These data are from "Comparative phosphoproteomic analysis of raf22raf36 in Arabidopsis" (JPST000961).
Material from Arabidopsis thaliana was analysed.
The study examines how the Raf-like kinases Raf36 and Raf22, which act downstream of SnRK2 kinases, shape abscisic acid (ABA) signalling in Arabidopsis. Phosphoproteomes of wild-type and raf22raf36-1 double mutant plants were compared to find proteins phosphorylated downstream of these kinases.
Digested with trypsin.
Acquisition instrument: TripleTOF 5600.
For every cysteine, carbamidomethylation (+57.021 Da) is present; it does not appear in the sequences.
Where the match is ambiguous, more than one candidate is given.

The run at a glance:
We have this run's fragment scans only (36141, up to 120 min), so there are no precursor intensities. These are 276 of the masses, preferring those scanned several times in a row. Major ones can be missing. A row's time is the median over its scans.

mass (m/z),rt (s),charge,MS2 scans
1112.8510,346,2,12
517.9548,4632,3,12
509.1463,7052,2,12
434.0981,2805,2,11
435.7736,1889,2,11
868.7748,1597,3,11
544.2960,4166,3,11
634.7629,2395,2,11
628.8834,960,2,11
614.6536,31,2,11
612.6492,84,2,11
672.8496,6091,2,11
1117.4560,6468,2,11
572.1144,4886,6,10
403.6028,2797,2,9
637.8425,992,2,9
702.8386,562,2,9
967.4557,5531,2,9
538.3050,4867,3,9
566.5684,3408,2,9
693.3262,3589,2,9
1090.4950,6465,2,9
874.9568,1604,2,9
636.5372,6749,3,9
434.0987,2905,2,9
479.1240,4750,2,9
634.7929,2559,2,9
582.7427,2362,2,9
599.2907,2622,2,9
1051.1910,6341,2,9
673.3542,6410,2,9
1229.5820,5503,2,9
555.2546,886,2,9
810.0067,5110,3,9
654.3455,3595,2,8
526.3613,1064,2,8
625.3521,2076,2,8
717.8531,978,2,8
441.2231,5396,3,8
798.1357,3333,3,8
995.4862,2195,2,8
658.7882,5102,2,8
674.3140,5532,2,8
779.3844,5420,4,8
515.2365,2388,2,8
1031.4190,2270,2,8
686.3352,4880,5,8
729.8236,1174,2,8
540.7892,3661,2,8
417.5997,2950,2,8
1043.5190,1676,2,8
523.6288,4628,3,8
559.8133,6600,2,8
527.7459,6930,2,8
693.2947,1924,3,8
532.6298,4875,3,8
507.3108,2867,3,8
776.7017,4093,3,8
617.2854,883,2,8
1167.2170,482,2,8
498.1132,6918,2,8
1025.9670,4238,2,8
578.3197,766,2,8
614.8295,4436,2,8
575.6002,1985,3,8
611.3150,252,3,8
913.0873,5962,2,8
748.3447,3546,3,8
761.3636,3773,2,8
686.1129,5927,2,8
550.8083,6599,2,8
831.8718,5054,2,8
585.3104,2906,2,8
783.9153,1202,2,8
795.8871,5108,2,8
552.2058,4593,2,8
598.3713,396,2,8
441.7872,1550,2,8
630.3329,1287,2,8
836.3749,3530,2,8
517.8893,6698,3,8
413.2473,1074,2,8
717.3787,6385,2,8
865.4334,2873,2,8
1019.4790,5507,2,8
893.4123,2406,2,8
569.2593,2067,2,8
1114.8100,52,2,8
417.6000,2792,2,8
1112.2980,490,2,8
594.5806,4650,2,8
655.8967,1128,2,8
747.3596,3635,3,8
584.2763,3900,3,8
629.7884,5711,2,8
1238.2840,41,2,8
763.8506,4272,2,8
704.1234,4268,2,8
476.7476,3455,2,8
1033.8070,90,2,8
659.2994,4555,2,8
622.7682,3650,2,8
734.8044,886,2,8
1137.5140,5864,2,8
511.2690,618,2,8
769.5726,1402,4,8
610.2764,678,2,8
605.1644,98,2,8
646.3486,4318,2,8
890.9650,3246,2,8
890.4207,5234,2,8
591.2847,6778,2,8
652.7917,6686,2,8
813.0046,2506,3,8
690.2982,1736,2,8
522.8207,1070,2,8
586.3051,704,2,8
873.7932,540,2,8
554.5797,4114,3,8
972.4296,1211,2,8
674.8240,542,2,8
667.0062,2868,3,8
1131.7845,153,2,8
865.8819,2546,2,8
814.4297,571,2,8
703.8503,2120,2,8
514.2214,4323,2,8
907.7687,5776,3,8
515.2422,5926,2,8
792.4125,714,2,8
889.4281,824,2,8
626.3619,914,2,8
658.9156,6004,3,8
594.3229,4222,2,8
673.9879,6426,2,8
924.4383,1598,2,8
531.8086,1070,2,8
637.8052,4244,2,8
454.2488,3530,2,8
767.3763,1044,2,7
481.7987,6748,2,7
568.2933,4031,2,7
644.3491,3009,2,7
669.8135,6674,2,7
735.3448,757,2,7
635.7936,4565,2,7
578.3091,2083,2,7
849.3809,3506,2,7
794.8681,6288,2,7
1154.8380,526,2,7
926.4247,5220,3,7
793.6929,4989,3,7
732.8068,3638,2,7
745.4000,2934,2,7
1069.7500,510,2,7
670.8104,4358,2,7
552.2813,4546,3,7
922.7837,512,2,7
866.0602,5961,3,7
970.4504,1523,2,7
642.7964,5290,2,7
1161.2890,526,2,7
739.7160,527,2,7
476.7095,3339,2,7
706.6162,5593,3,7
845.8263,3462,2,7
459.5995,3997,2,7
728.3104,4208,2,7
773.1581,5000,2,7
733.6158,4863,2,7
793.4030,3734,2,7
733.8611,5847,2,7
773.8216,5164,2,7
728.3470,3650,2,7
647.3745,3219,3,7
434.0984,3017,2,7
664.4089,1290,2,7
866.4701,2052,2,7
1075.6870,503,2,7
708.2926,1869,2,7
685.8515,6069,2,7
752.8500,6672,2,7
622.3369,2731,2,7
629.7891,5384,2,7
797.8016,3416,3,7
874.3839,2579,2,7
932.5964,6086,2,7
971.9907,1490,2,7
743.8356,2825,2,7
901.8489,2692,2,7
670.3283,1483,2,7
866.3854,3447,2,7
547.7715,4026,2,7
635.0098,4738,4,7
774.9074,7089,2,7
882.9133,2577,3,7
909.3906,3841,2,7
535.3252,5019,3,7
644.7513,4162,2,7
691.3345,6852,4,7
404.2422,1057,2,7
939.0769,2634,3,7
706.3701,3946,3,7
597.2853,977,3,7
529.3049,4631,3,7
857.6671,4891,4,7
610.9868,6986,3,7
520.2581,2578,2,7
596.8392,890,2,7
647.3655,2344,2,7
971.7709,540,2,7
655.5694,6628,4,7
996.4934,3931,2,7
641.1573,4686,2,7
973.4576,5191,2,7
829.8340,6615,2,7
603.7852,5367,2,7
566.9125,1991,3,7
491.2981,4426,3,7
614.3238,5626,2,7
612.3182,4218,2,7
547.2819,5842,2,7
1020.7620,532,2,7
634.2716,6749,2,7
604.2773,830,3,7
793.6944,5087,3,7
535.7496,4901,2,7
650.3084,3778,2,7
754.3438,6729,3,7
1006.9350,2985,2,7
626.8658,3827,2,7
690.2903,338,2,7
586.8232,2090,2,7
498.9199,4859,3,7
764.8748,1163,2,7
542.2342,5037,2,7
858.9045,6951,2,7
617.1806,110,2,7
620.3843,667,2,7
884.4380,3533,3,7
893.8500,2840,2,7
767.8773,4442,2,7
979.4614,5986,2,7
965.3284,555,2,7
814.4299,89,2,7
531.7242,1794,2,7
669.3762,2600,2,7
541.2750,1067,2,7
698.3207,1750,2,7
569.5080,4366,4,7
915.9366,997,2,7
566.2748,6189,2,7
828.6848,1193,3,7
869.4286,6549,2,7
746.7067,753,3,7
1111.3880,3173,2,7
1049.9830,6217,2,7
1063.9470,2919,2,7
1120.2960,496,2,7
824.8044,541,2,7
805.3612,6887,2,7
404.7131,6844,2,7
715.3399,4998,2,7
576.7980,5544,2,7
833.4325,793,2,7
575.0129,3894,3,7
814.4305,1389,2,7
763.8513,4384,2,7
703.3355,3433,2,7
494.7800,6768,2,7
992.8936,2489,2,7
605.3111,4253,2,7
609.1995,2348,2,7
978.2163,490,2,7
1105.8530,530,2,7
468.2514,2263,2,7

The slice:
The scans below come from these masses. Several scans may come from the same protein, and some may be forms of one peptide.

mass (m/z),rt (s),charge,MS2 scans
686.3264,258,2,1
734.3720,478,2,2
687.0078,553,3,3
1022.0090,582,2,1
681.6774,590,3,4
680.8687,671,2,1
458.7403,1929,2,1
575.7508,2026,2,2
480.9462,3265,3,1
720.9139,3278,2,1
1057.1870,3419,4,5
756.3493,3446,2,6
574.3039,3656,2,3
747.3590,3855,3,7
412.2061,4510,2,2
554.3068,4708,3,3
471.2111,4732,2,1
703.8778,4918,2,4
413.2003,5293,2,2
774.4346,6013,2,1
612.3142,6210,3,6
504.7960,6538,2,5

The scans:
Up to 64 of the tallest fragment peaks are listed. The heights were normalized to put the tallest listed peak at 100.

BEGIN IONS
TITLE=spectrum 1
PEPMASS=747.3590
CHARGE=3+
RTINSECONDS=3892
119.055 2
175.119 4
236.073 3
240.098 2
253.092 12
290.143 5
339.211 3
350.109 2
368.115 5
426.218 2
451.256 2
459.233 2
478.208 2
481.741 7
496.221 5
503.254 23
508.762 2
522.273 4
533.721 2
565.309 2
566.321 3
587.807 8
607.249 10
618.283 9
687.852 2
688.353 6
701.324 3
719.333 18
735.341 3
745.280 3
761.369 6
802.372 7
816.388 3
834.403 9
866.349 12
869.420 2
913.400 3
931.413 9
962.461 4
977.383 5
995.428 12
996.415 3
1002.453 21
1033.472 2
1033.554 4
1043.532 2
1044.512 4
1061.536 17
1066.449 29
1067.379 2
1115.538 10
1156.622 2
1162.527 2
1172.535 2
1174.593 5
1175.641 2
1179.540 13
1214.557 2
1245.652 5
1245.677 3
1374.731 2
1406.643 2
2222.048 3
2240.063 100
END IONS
Fragment matches:
  175.12 y1 +R
  290.14 y2 +D
  503.25 y5 +GGV
  618.28 y6 +D
  719.33 y7 +T
  995.43 y9 +EM[Oxidation]
  1066.45 y10 +A
  533.72 y10^2+
  1179.54 y11 +I
  1406.64 y13 +QV
  253.09 b2 +DH
  368.12 b3 +D
  496.22 b4 +K
  834.40 b7 +PIQ
  962.46 b8 +Q
  481.74 b8^2+
  1061.54 b9 +V
  587.81 b10^2+ +I
  1245.65 b11 +A
  687.85 b12^2+ +E
  761.37 b13^2+ +M[Oxidation]
  869.42 b15^2+ +TD
  1033.47 b19^2+
  701.32 y7-H2O
  802.37 y8-CH4SO
  931.41 y9-CH4SO
  977.38 y9-H2O
  1002.45 y10-CH4SO
  1162.53 y11-NH3
  350.11 b3-H2O
  478.21 b4-H2O
  240.10 b4-NH3^2+
  688.35 b6-H2O
  816.39 b7-H2O
  1043.53 b9-H2O
  1044.51 b9-NH3
  522.27 b9-H2O^2+
  1156.62 b10-H2O
  2240.06 p
Potential peptides:
* DHDKPIQQVIAEM[Oxidation]TDGGVDR	0.99

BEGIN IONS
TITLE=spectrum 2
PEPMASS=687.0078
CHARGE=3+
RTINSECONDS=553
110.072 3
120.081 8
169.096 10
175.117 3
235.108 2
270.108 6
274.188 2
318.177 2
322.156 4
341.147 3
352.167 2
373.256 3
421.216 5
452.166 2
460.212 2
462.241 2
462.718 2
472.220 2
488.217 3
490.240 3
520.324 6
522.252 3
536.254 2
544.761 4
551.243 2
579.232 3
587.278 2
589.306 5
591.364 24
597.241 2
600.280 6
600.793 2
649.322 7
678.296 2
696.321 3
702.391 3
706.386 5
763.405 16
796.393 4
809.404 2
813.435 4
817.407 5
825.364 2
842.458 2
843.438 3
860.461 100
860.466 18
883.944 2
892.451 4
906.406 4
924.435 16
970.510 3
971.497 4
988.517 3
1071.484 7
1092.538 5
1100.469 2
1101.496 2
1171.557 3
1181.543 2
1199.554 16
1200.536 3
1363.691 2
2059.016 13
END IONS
Fragment matches:
  175.12 y1 +R
  274.19 y2 +V
  373.26 y3 +V
  520.32 y4 +F
  591.36 y5 +A
  706.39 y6 +D
  763.41 y7 +G
  860.46 y8 +P
  988.52 y9 +Q
  1363.69 y12 +LDF
  597.24 b5
  696.32 b6 +V
  809.40 b7 +L
  924.44 b8 +D
  462.72 b8^2+
  1071.48 b9 +F
  536.25 b9^2+
  1199.55 b10 +Q
  600.28 b10^2+
  842.46 y8-H2O
  843.44 y8-NH3
  970.51 y9-H2O
  971.50 y9-NH3
  579.23 b5-H2O
  678.30 b6-H2O
  906.41 b8-H2O
  1181.54 b10-H2O
  1171.56 a10
  2059.02 p
  270.11 internal-PGD
  341.15 internal-PGDA
  488.22 internal-DFQP
  110.07 Imm-H
  120.08 Imm-F
Potential peptides:
* VCPSH[Oxidation]VLDFQPGDAFVVR	0.45
* VCP[Oxidation]SHVLDFQPGDAFVVR	0.20

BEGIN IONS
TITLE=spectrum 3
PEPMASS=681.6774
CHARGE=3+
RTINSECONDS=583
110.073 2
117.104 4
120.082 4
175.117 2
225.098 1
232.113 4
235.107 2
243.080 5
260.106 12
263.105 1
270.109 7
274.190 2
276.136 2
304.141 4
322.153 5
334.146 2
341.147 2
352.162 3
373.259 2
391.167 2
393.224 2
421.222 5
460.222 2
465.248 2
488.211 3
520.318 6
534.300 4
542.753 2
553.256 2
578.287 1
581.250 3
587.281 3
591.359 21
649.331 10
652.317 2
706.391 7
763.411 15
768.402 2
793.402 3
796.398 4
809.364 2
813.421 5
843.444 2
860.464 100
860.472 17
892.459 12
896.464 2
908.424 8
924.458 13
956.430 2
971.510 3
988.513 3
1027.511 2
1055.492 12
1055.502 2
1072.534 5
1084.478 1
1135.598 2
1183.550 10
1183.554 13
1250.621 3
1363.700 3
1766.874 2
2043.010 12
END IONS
Fragment matches:
  175.12 y1 +R
  274.19 y2 +V
  373.26 y3 +V
  520.32 y4 +F
  591.36 y5 +A
  706.39 y6 +D
  763.41 y7 +G
  860.46 y8 +P
  988.51 y9 +Q
  1135.60 y10 +F
  1250.62 y11 +D
  1363.70 y12 +L
  892.46 y16^2+
  260.11 b2 +VC
  581.25 b5 +PSH
  793.40 b7 +VL
  908.42 b8 +D
  1055.50 b9 +F
  1183.55 b10 +Q
  843.44 y8-NH3
  971.51 y9-NH3
  1766.87 y16-NH3
  232.11 a2
  553.26 a5
  2043.01 p
  225.10 internal-SH
  270.11 internal-PGD
  276.14 internal-FQ
  304.14 internal-PSH-H2O
  322.15 internal-PSH
  341.15 internal-PGDA
  421.22 internal-PSHV
  465.25 internal-HVLD
  488.21 internal-DFQP
  534.30 internal-PSHVL
  587.28 internal-PGDAFV
  649.33 internal-PSHVLD
  110.07 Imm-H
  120.08 Imm-F
Potential peptides:
* VCPSHVLDFQPGDAFVVR	0.99

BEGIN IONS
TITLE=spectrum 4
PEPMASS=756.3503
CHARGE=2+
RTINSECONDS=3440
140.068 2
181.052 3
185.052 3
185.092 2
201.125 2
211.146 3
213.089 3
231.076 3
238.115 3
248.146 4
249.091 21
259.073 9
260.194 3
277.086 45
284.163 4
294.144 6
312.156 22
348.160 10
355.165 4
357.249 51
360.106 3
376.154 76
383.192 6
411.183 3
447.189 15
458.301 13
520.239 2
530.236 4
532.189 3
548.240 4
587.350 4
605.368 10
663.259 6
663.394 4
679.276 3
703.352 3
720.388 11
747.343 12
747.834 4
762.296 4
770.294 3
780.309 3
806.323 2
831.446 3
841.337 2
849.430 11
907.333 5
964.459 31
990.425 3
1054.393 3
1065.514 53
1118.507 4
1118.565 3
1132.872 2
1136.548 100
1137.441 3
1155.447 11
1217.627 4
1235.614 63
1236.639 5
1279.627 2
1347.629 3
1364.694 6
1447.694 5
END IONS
Fragment matches:
  260.19 y2 +IK
  357.25 y3 +P
  458.30 y4 +T
  605.37 y5 +F
  720.39 y6 +D
  849.43 y7 +E
  964.46 y8 +D
  1065.51 y9 +T
  1136.55 y10 +A
  1235.61 y11 +V
  277.09 b2 +M[Oxidation]E
  376.15 b3 +V
  447.19 b4 +A
  548.24 b5 +T
  663.26 b6 +D
  907.33 b8 +ED
  1054.39 b9 +F
  1155.45 b10 +T
  587.35 y5-H2O
  1217.63 y11-H2O
  1347.63 y12-NH3
  259.07 b2-H2O
  312.16 b3-CH4SO
  383.19 b4-CH4SO
  530.24 b5-H2O
  1137.44 b10-H2O
  249.09 a2
  348.16 a3
  520.24 a5
  747.34 p-H2O^2+
  747.83 p-NH3^2+
  360.11 internal-DED
Potential peptides:
* M[Oxidation]EVATDEDFTPIK	0.99

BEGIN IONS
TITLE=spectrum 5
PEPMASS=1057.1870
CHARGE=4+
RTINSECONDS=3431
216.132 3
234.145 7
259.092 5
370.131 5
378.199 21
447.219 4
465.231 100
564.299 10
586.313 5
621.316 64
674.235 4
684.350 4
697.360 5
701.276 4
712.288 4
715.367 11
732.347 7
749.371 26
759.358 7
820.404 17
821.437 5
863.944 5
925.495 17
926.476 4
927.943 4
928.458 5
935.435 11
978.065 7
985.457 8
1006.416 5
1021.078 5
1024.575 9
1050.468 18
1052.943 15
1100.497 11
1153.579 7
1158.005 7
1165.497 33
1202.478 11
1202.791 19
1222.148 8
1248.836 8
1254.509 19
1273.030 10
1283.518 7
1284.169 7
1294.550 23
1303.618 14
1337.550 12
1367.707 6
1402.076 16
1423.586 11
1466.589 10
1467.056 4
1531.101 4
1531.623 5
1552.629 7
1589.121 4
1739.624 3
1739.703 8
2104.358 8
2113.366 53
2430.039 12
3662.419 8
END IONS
Fragment matches:
  234.15 y2 +SK
  378.20 y4 +GS
  465.23 y5 +S
  564.30 y6 +V
  621.32 y7 +G
  749.37 y8 +Q
  820.40 y9 +A
  935.44 y10 +D
  1050.47 y11 +D
  1165.50 y12 +D
  1294.55 y13 +E
  1423.59 y14 +E
  712.29 y14^2+
  1552.63 y15 +E
  586.31 b5
  715.37 b6 +E
  925.50 b8 +PI
  1024.58 b9 +V
  1367.71 b12 +EDV
  684.35 b12^2+
  927.94 b16^2+
  985.46 b17^2+ +D
  1100.50 b19^2+ +DD
  1158.01 b20^2+ +D
  2430.04 b21 +D
  1273.03 b22^2+ +D
  1337.55 b23^2+ +E
  1402.08 b24^2+ +E
  1466.59 b25^2+ +E
  978.07 b25^3+
  1531.10 b26^2+ +E
  1021.08 b26^3+
  1202.48 b31^3+
  3662.42 b32 +G
  1254.51 b33^3+ +V
  1283.52 b34^3+ +S
  216.13 y2-H2O
  447.22 y5-H2O
  732.35 y8-NH3
  697.36 b6-H2O
  1052.94 p-NH3^4+
  2113.37 p^2+
  259.09 internal-EE
Potential peptides:
* KLQTDEPIVEDVKDDEDDDDDDEEEEDDDAQGVSGSSK	0.99

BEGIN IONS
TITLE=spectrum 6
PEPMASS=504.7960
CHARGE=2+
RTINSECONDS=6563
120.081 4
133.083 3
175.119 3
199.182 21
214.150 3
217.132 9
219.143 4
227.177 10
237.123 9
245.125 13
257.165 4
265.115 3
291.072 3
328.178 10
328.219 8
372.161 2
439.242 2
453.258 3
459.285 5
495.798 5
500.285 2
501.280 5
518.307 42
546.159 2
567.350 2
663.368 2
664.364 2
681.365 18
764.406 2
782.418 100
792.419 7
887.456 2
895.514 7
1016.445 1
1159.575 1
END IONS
Fragment matches:
  175.12 y1 +R
  518.31 y4 +PFV
  681.37 y5 +Y
  782.42 y6 +T
  895.51 y7 +L
  227.18 b2 +LL
  328.22 b3 +T
  257.17 y2-NH3
  501.28 y4-NH3
  764.41 y6-H2O
  439.24 y7-H2O^2+
  199.18 a2
  495.80 p-H2O^2+
  120.08 Imm-F
Potential peptides:
* LLTYPFVR	0.99

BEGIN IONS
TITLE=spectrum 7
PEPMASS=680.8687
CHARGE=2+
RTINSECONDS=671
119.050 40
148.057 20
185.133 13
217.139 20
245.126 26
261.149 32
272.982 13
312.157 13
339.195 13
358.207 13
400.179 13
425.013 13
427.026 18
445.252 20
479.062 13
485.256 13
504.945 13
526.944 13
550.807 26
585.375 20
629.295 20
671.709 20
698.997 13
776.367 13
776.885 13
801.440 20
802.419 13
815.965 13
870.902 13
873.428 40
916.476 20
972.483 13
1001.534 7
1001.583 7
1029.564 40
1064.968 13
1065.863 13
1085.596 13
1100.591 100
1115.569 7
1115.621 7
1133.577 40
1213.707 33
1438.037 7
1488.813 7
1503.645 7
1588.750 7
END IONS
Fragment matches:
  261.15 y2 +LE
  776.37 y7
  1133.58 y10 +PFI
  585.38 b5
  801.44 b7 +SE
  916.48 b8 +D
  1029.56 b9 +I
  1100.59 b10 +A
  550.81 b10^2+
  1115.57 y10-H2O
Potential peptides:
* KVPFISEDIALE	0.99

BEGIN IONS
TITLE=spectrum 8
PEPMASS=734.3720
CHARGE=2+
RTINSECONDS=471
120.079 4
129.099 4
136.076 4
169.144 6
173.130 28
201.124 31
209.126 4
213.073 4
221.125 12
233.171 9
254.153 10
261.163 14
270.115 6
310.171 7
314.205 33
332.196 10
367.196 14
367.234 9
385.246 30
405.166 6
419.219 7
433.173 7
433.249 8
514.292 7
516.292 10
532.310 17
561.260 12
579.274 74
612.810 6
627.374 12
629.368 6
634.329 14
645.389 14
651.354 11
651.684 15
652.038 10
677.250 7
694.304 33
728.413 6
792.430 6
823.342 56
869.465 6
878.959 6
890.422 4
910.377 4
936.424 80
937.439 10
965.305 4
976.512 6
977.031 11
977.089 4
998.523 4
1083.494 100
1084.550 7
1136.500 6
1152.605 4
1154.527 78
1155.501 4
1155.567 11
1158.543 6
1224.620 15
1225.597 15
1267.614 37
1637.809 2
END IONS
Fragment matches:
  310.17 y2 +YK
  367.20 y3 +G
  579.27 y5 +PD
  694.30 y6 +D
  823.34 y7 +E
  936.42 y8 +I
  1083.49 y9 +F
  1154.53 y10 +A
  1267.61 y11 +I
  201.12 b2 +TV
  314.21 b3 +I
  385.25 b4 +A
  532.31 b5 +F
  645.39 b6 +I
  561.26 y5-H2O
  367.23 b4-H2O
  514.29 b5-H2O
  627.37 b6-H2O
  173.13 a2
  332.20 internal-IAF
  433.17 internal-PDGY
  120.08 Imm-F
  136.08 Imm-Y
Potential peptides:
* TVIAFIEDPDGYK	0.99

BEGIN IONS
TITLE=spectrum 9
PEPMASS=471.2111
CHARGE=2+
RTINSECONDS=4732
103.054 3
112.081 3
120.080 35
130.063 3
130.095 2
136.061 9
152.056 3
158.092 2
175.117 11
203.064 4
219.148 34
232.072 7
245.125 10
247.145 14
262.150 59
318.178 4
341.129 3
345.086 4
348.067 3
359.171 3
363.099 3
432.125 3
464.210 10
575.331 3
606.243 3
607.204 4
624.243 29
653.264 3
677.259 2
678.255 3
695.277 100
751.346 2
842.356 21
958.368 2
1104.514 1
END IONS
Fragment matches:
  175.12 y1 +R
  262.15 y2 +S
  464.21 y4 +SD
  624.24 y5 +C
  695.28 y6 +A
  842.36 y7 +F
  247.15 b2 +VF
  318.18 b3 +A
  158.09 y1-NH3
  245.13 y2-NH3
  359.17 y3-H2O
  607.20 y5-NH3
  677.26 y6-H2O
  678.26 y6-NH3
  219.15 a2
  345.09 internal-CSD-H2O
  363.10 internal-CSD
  120.08 Imm-F
Potential peptides:
* VFACSDSR	0.99

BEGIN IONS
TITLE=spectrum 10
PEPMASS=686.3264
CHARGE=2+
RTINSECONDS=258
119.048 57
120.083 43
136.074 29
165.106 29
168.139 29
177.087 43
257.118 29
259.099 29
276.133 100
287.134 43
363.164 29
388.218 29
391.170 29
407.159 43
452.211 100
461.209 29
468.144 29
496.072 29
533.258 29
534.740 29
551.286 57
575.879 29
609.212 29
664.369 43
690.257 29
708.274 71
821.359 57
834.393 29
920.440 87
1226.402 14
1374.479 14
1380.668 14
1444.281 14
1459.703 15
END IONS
Fragment matches:
  177.09 y2 +SA
  452.21 y4 +FQ
  551.29 y5 +V
  664.37 y6 +I
  609.21 b5
  708.27 b6 +V
  821.36 b7 +I
  920.44 b8 +V
  287.13 y3-H2O
  276.13 internal-FQ
  363.16 internal-FQS
  120.08 Imm-F
  136.07 Imm-Y
Potential peptides:
* SDYQDVIVFQSA	0.85

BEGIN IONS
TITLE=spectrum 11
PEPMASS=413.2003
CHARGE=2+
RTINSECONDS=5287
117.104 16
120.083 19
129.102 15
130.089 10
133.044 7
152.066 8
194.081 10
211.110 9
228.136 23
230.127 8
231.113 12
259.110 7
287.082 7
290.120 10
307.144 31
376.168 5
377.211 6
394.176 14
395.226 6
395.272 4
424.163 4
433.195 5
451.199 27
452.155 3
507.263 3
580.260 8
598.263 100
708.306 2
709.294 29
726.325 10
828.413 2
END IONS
Fragment matches:
  307.14 y2 +CK
  394.18 y3 +S
  451.20 y4 +G
  598.26 y5 +F
  726.33 y6 +Q
  228.14 b2 +VQ
  129.10 y1-H2O
  290.12 y2-NH3
  376.17 y3-H2O
  580.26 y5-H2O
  708.31 y6-H2O
  709.29 y6-NH3
  211.11 b2-NH3
  120.08 Imm-F
  133.04 Imm-C(cam)
Potential peptides:
* VQFGSCK	0.99

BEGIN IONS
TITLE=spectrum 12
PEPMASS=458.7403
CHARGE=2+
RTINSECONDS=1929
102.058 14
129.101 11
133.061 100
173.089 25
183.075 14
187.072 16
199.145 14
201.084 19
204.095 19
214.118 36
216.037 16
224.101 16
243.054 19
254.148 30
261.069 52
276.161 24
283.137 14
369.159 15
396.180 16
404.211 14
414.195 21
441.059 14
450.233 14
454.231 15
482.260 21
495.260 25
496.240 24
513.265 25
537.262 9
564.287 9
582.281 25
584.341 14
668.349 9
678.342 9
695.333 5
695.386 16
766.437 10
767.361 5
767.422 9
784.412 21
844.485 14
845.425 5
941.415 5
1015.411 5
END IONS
Fragment matches:
  133.06 y1 +N
  204.10 y2 +A
  404.21 y4 +SL
  201.08 b2 +EA
  414.20 b4 +VN
  513.27 b5 +V
  784.41 b8 +SLA
  187.07 y2-NH3
  183.08 b2-H2O
  396.18 b4-H2O
  495.26 b5-H2O
  496.24 b5-NH3
  582.28 b6-H2O
  695.39 b7-H2O
  173.09 a2
  450.23 p-NH3^2+
  214.12 internal-VN
Potential peptides:
* EAVNVSLAN	0.99

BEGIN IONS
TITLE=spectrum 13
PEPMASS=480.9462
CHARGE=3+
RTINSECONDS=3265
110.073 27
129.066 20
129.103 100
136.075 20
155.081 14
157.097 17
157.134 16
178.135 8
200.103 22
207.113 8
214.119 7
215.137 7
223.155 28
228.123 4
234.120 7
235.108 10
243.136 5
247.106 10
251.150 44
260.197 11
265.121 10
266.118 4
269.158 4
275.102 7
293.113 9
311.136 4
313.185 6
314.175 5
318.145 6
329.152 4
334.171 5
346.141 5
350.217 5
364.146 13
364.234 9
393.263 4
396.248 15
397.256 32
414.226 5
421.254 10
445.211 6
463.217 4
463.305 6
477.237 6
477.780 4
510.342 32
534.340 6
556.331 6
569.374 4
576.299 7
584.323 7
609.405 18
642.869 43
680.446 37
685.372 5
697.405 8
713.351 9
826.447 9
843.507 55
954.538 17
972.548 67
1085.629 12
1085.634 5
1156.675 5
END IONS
Fragment matches:
  260.20 y2 +LK
  397.26 y3 +H
  510.34 y4 +L
  609.41 y5 +V
  680.45 y6 +A
  843.51 y7 +Y
  972.55 y8 +E
  1085.63 y9 +I
  1156.68 y10 +A
  642.87 y12^2+ +GA
  157.10 b2 +GV
  214.12 b3 +G
  954.54 y8-H2O
  129.10 a2
  129.07 internal-GA
  200.10 internal-GAA
  207.11 internal-YA-CO
  215.14 internal-IE-CO
  223.16 internal-LH-CO
  235.11 internal-YA
  243.14 internal-IE
  251.15 internal-LH
  275.10 internal-EY-H2O
  293.11 internal-EY
  313.19 internal-GAAI
  350.22 internal-VLH
  364.23 internal-LHL
  421.25 internal-AVLH
  463.22 internal-EYAV
  463.31 internal-VLHL
  477.24 internal-AIEY
  110.07 Imm-H
  136.08 Imm-Y
Potential peptides:
* GVGAAIEYAVLHLK	0.99

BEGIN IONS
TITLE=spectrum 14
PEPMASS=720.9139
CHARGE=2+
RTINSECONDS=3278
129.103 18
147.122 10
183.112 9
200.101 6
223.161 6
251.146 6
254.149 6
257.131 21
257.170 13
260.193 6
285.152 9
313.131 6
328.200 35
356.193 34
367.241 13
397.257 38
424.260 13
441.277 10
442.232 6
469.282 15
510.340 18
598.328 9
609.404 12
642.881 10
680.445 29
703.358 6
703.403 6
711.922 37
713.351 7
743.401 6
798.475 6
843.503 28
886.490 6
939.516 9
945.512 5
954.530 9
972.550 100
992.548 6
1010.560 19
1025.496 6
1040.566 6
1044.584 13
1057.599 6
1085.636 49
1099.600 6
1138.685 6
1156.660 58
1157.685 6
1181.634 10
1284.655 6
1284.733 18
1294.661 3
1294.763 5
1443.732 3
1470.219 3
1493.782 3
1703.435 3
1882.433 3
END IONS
Same neutral mass as scan 13, in a different charge state and at about the same time. Shared peaks include scan 13's y4, y5, y6, y7, y8, y9, y10 and y12^2+.
Fragment matches:
  260.19 y2 +LK
  397.26 y3 +H
  510.34 y4 +L
  609.40 y5 +V
  680.45 y6 +A
  843.50 y7 +Y
  972.55 y8 +E
  1085.64 y9 +I
  1156.66 y10 +A
  1284.73 y12 +GA
  642.88 y12^2+
  285.15 b4
  356.19 b5 +A
  469.28 b6 +I
  598.33 b7 +E
  1044.58 b11
  1181.63 b12 +H
  954.53 y8-H2O
  129.10 a2
  328.20 a5
  711.92 p-H2O^2+
Potential peptides:
* GVGAAIEYAVLHLK	0.99

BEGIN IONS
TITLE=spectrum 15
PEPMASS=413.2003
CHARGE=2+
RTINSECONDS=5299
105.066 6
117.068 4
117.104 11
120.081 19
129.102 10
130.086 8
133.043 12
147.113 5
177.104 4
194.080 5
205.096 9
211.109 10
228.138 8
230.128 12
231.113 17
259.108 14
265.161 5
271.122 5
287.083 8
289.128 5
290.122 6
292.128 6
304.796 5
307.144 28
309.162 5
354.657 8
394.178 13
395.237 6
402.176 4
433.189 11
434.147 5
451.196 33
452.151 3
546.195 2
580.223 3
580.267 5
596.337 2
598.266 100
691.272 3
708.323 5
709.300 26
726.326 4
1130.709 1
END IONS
Same precursor as scan 11 and at about the same time. Recurring here: scan 11's b2, y2, y3, y4, y5 and y6.
Fragment matches:
  147.11 y1 +K
  307.14 y2 +C
  394.18 y3 +S
  451.20 y4 +G
  598.27 y5 +F
  726.33 y6 +Q
  228.14 b2 +VQ
  129.10 y1-H2O
  130.09 y1-NH3
  290.12 y2-NH3
  433.19 y4-H2O
  708.32 y6-H2O
  709.30 y6-NH3
  354.66 y6-H2O^2+
  211.11 b2-NH3
  177.10 internal-FG-CO
  205.10 internal-FG
  292.13 internal-FGS
  120.08 Imm-F
  133.04 Imm-C(cam)
Potential peptides:
* VQFGSCK	0.99

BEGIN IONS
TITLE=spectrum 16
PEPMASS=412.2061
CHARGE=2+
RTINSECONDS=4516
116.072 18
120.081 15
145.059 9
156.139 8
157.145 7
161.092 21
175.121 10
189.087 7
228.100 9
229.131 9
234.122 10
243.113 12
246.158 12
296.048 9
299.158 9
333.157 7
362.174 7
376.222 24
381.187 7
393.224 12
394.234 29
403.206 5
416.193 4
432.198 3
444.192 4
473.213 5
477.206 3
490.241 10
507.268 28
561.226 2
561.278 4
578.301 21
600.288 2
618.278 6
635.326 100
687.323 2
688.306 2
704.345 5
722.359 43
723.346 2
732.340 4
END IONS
Fragment matches:
  175.12 y1 +R
  246.16 y2 +A
  393.22 y3 +F
  507.27 y4 +N
  578.30 y5 +A
  635.33 y6 +G
  722.36 y7 +S
  189.09 b2 +TS
  229.13 y2-NH3
  490.24 y4-NH3
  561.28 y5-NH3
  704.35 y7-H2O
  228.10 b3-H2O
  561.23 b6-NH3
  161.09 a2
  403.21 p-H2O^2+
  145.06 internal-SG
  333.16 internal-ANF
  120.08 Imm-F
Potential peptides:
* TSGANFAR	0.99

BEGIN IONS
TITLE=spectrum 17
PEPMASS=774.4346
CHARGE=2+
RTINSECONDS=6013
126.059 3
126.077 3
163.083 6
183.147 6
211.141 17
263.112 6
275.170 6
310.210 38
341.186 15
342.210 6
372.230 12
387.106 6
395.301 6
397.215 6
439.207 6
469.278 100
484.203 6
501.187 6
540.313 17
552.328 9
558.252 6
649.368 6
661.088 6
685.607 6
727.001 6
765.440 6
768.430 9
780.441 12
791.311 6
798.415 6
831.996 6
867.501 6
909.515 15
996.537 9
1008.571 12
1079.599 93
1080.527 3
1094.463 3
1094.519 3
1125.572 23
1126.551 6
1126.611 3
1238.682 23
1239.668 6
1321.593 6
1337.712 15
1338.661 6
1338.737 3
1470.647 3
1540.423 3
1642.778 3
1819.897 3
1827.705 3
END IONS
Fragment matches:
  275.17 y2 +QK
  372.23 y3 +P
  469.28 y4 +P
  540.31 y5 +A
  768.43 y7 +EV
  867.50 y8 +V
  996.54 y9 +E
  1125.57 y10 +E
  1238.68 y11 +I
  1337.71 y12 +V
  211.14 b2 +PL
  310.21 b3 +V
  780.44 b7
  1008.57 b9 +EV
  1079.60 b10 +A
  183.15 a2
  765.44 p-H2O^2+
Potential peptides:
* PLVIEEVEVAPPQK	0.99

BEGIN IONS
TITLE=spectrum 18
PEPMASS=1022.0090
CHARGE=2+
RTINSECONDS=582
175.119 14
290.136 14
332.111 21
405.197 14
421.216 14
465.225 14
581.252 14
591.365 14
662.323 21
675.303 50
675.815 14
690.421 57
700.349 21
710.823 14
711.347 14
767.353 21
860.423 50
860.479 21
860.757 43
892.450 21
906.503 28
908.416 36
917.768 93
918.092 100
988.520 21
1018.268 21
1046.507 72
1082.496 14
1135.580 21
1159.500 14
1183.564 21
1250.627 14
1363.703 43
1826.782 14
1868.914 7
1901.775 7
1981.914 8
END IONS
Same neutral mass as scan 3, in a different charge state and at about the same time. Recurring here: scan 3's y1, y5, y8, y9, y10, y11, y12 and y16^2+.
Fragment matches:
  175.12 y1 +R
  591.37 y5
  860.48 y8 +PGD
  988.52 y9 +Q
  1135.58 y10 +F
  1250.63 y11 +D
  1363.70 y12 +L
  892.45 y16^2+
  581.25 b5
  908.42 b8 +VLD
  1183.56 b10 +FQ
  1868.91 b17
Potential peptides:
* VCPSHVLDFQPGDAFVVR	0.99

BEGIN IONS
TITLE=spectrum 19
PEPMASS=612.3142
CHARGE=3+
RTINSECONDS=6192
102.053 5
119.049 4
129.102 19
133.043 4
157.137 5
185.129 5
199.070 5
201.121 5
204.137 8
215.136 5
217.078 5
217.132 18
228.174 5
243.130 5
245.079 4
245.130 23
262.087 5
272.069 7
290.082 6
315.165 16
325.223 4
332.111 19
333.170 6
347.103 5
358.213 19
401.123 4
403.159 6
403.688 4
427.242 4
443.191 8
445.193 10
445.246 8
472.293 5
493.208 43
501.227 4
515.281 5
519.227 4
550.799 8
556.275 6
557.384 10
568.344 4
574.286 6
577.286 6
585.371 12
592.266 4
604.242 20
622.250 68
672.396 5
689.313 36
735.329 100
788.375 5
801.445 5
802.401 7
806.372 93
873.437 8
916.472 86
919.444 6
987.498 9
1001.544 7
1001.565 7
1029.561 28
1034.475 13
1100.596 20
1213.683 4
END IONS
Compared with scan 7, this peptide measures about 474.20 Da heavier. Recurring here: scan 7's b5, b7, b8, b9, b10 and b10^2+. Shifted by that mass: that scan's y2 to 735.33 (y6 here).
Fragment matches:
  204.14 y2 +GK
  333.17 y3 +E
  493.21 y4 +C
  622.25 y5 +E
  735.33 y6 +L
  806.37 y7 +A
  403.69 y7^2+
  919.44 y8 +I
  1034.48 y9 +D
  228.17 b2 +KV
  325.22 b3 +P
  472.29 b4 +F
  585.37 b5 +I
  672.40 b6 +S
  801.45 b7 +E
  916.47 b8 +D
  1029.56 b9 +I
  515.28 b9^2+
  1100.60 b10 +A
  550.80 b10^2+
  1213.68 b11 +L
  129.10 y1-H2O
  315.17 y3-H2O
  604.24 y5-H2O
  788.38 y7-H2O
  568.34 b5-NH3
  1001.57 a9
  185.13 internal-IA
  201.12 internal-IS
  217.13 internal-PF-CO
  245.13 internal-PF
  262.09 internal-EC-CO
  272.07 internal-EC-H2O
  290.08 internal-EC
  332.11 internal-SED
  347.10 internal-CEG
  358.21 internal-PFI
  445.19 internal-ISED
  445.25 internal-PFIS
  574.29 internal-PFISE
  689.31 internal-PFISED
  102.05 Imm-E
  133.04 Imm-C(cam)
Potential peptides:
* KVPFISEDIALECEGK	0.99

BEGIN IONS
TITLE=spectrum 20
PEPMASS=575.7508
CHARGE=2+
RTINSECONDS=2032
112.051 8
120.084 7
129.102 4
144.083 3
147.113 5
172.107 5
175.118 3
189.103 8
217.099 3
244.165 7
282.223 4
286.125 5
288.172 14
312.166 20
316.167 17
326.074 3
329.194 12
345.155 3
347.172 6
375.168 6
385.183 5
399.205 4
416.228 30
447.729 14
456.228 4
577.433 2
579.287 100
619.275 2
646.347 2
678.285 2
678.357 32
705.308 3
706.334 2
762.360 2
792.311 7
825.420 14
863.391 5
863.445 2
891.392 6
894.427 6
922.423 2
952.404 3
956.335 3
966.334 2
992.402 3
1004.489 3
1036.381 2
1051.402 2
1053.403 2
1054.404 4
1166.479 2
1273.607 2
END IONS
Fragment matches:
  175.12 y1 +R
  329.19 y3 +PG
  416.23 y4 +S
  579.29 y5 +Y
  678.36 y6 +V
  825.42 y7 +F
  326.07 b3 +ASS[Phospho]
  312.17 y3-NH3
  447.73 y8-H3PO4^2+
  375.17 b4-H3PO4
Potential peptides:
* ASS[Phospho]FVYSPGR	0.65
* AS[Phospho]SFVYSPGR	0.35

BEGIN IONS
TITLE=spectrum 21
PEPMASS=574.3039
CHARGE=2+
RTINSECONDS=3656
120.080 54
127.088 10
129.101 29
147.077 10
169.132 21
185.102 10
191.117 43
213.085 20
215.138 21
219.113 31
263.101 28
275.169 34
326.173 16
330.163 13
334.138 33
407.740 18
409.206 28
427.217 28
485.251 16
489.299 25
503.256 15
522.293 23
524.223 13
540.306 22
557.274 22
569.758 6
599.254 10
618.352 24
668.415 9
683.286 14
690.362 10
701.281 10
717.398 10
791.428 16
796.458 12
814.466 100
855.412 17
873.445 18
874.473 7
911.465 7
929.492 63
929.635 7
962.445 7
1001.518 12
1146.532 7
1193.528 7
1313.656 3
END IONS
Fragment matches:
  147.08 y1 +Q
  275.17 y2 +K
  489.30 y4 +TI
  618.35 y5 +E
  814.47 y7 +PV
  407.74 y7^2+
  929.49 y8 +D
  219.11 b2 +AF
  334.14 b3 +D
  873.45 b8
  1001.52 b9 +K
  796.46 y7-H2O
  855.41 b8-H2O
  191.12 a2
  213.09 internal-DP
  215.14 internal-TI
  263.10 internal-FD
  326.17 internal-PVE
  330.16 internal-VET
  427.22 internal-PVET
  540.31 internal-PVETI
  120.08 Imm-F
Potential peptides:
* AFDPVETIKQ	0.99

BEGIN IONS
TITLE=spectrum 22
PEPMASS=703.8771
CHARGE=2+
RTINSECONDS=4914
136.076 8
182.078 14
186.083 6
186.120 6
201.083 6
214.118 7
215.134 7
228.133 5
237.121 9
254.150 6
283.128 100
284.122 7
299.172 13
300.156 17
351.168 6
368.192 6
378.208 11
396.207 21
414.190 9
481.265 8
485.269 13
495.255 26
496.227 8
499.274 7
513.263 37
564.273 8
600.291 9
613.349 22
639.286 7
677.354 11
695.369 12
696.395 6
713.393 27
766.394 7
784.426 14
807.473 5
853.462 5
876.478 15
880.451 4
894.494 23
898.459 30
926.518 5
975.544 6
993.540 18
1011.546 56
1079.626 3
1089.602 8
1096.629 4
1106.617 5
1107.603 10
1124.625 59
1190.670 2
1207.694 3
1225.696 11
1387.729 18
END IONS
Compared with scan 12, the neutral mass is about 490.27 Da heavier. Shared peaks include that scan's b2, b4, b5 and b8. Moved by the same mass: scan 12's y4 to 894.49 (y8 here).
Fragment matches:
  182.08 y1 +Y
  283.13 y2 +T
  396.21 y3 +L
  807.47 y7
  894.49 y8 +S
  1107.60 y10 +NV
  201.08 b2 +EA
  300.16 b3 +V
  414.19 b4 +N
  513.26 b5 +V
  600.29 b6 +S
  713.39 b7 +L
  784.43 b8 +A
  898.46 b9 +N
  1011.55 b10 +L
  1124.63 b11 +L
  1225.70 b12 +T
  378.21 y3-H2O
  677.35 y6-NH3
  876.48 y8-H2O
  975.54 y9-H2O
  1089.60 y10-H2O
  495.26 b5-H2O
  766.39 b8-H2O
  880.45 b9-H2O
  993.54 b10-H2O
  1106.62 b11-H2O
  485.27 a5
  1096.63 a11
  695.37 p-NH3^2+
  214.12 internal-VN
  228.13 internal-NL
  299.17 internal-LAN
  136.08 Imm-Y
Potential peptides:
* EAVNVSLANLLTY	0.99

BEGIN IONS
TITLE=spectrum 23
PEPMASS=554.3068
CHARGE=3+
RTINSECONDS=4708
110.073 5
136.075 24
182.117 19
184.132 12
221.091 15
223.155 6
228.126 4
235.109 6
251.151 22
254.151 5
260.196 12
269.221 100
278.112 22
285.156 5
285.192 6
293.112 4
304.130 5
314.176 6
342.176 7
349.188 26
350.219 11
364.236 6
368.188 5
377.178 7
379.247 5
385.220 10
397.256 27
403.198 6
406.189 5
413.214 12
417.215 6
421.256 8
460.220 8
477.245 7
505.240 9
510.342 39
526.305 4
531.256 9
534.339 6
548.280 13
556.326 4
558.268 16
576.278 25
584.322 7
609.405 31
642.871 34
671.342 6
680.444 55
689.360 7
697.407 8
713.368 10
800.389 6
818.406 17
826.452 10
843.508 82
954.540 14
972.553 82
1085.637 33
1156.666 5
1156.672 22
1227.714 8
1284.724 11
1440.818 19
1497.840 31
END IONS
Relative to scan 13, this peptide measures about 220.08 Da heavier. Recurring here: that scan's y4, y5, y6, y7, y8, y9, y10 and y12^2+. Shifted by that mass: that scan's b2 to 377.18 (b4 here).
Fragment matches:
  260.20 y2 +LK
  397.26 y3 +H
  510.34 y4 +L
  609.41 y5 +V
  680.44 y6 +A
  843.51 y7 +Y
  972.55 y8 +E
  1085.64 y9 +I
  1156.67 y10 +A
  1227.71 y11 +A
  1284.72 y12 +G
  642.87 y12^2+
  1440.82 y14 +GV
  1497.84 y15 +G
  221.09 b2 +YG
  278.11 b3 +G
  377.18 b4 +V
  505.24 b6 +GA
  576.28 b7 +A
  689.36 b8 +I
  818.41 b9 +E
  379.25 y3-H2O
  954.54 y8-H2O
  558.27 b7-H2O
  671.34 b8-H2O
  800.39 b9-H2O
  349.19 a4
  477.25 a6
  548.28 a7
  223.16 internal-LH-CO
  235.11 internal-YA
  251.15 internal-LH
  285.16 internal-GVGA
  293.11 internal-EY
  350.22 internal-VLH
  364.24 internal-LHL
  421.26 internal-AVLH
  110.07 Imm-H
  136.08 Imm-Y
Potential peptides:
* YGGVGAAIEYAVLHLK	0.99

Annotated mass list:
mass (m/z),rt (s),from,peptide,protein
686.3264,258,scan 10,SDYQDVIVFQSA,SPDSYN1 (or a close relative)
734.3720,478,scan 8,TVIAFIEDPDGYK,At1g67280
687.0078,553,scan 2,VCPSH[Oxidation]VLDFQPGDAFVVR (only a guess),"BCA1, if the peptide is right"
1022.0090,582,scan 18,VCPSHVLDFQPGDAFVVR,BCA1
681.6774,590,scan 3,VCPSHVLDFQPGDAFVVR,BCA1
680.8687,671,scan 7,KVPFISEDIALE,PSAN
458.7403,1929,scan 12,EAVNVSLAN,BCA1 (or a close relative)
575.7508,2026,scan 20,ASS[Phospho]FVYSPGR (site uncertain),AGD14
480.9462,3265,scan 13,GVGAAIEYAVLHLK,BCA1 (or a close relative)
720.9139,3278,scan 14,GVGAAIEYAVLHLK,BCA1 (or a close relative)
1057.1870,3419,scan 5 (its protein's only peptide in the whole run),KLQTDEPIVEDVKDDEDDDDDDEEEEDDDAQGVSGSSK,At3g49470 (rests on one peptide)
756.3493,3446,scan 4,M[Oxidation]EVATDEDFTPIK,PPA6
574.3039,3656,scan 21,AFDPVETIKQ,BCA1
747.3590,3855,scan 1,DHDKPIQQVIAEM[Oxidation]TDGGVDR,ADH1
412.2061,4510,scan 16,TSGANFAR,PSAN
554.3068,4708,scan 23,YGGVGAAIEYAVLHLK,BCA1
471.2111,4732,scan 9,VFACSDSR,BCA1 (or a close relative)
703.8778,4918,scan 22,EAVNVSLANLLTY,BCA1 (or a close relative)
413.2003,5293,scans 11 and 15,VQFGSCK,PSAN
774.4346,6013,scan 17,PLVIEEVEVAPPQK,ADH1
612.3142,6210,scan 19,KVPFISEDIALECEGK,PSAN
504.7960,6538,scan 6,LLTYPFVR,BCA1 (or a close relative)

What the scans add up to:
- Scans 1 and 17: 2 peptides of Alcohol dehydrogenase class-P (ADH1, P06525). These scans cover residues 21-34 and 248-267 of its 379 residues.
- Scans 3, 6, 9, 12, 13, 14, 18, 21, 22 and 23: 8 peptides of Beta carbonic anhydrase 1, chloroplastic (BCA1, P27140). These scans cover residues 125-134, 164-189, 203-218 and 283-299 of its 347 residues. 5 of the peptides could also come from a close relative. Scan 2 may belong here too.
- Scans 7, 11, 15, 16 and 19: 4 peptides of Photosystem I reaction center subunit N, chloroplastic (PSAN, P49107). These scans cover residues 110-117, 121-127 and 143-158 of its 171 residues.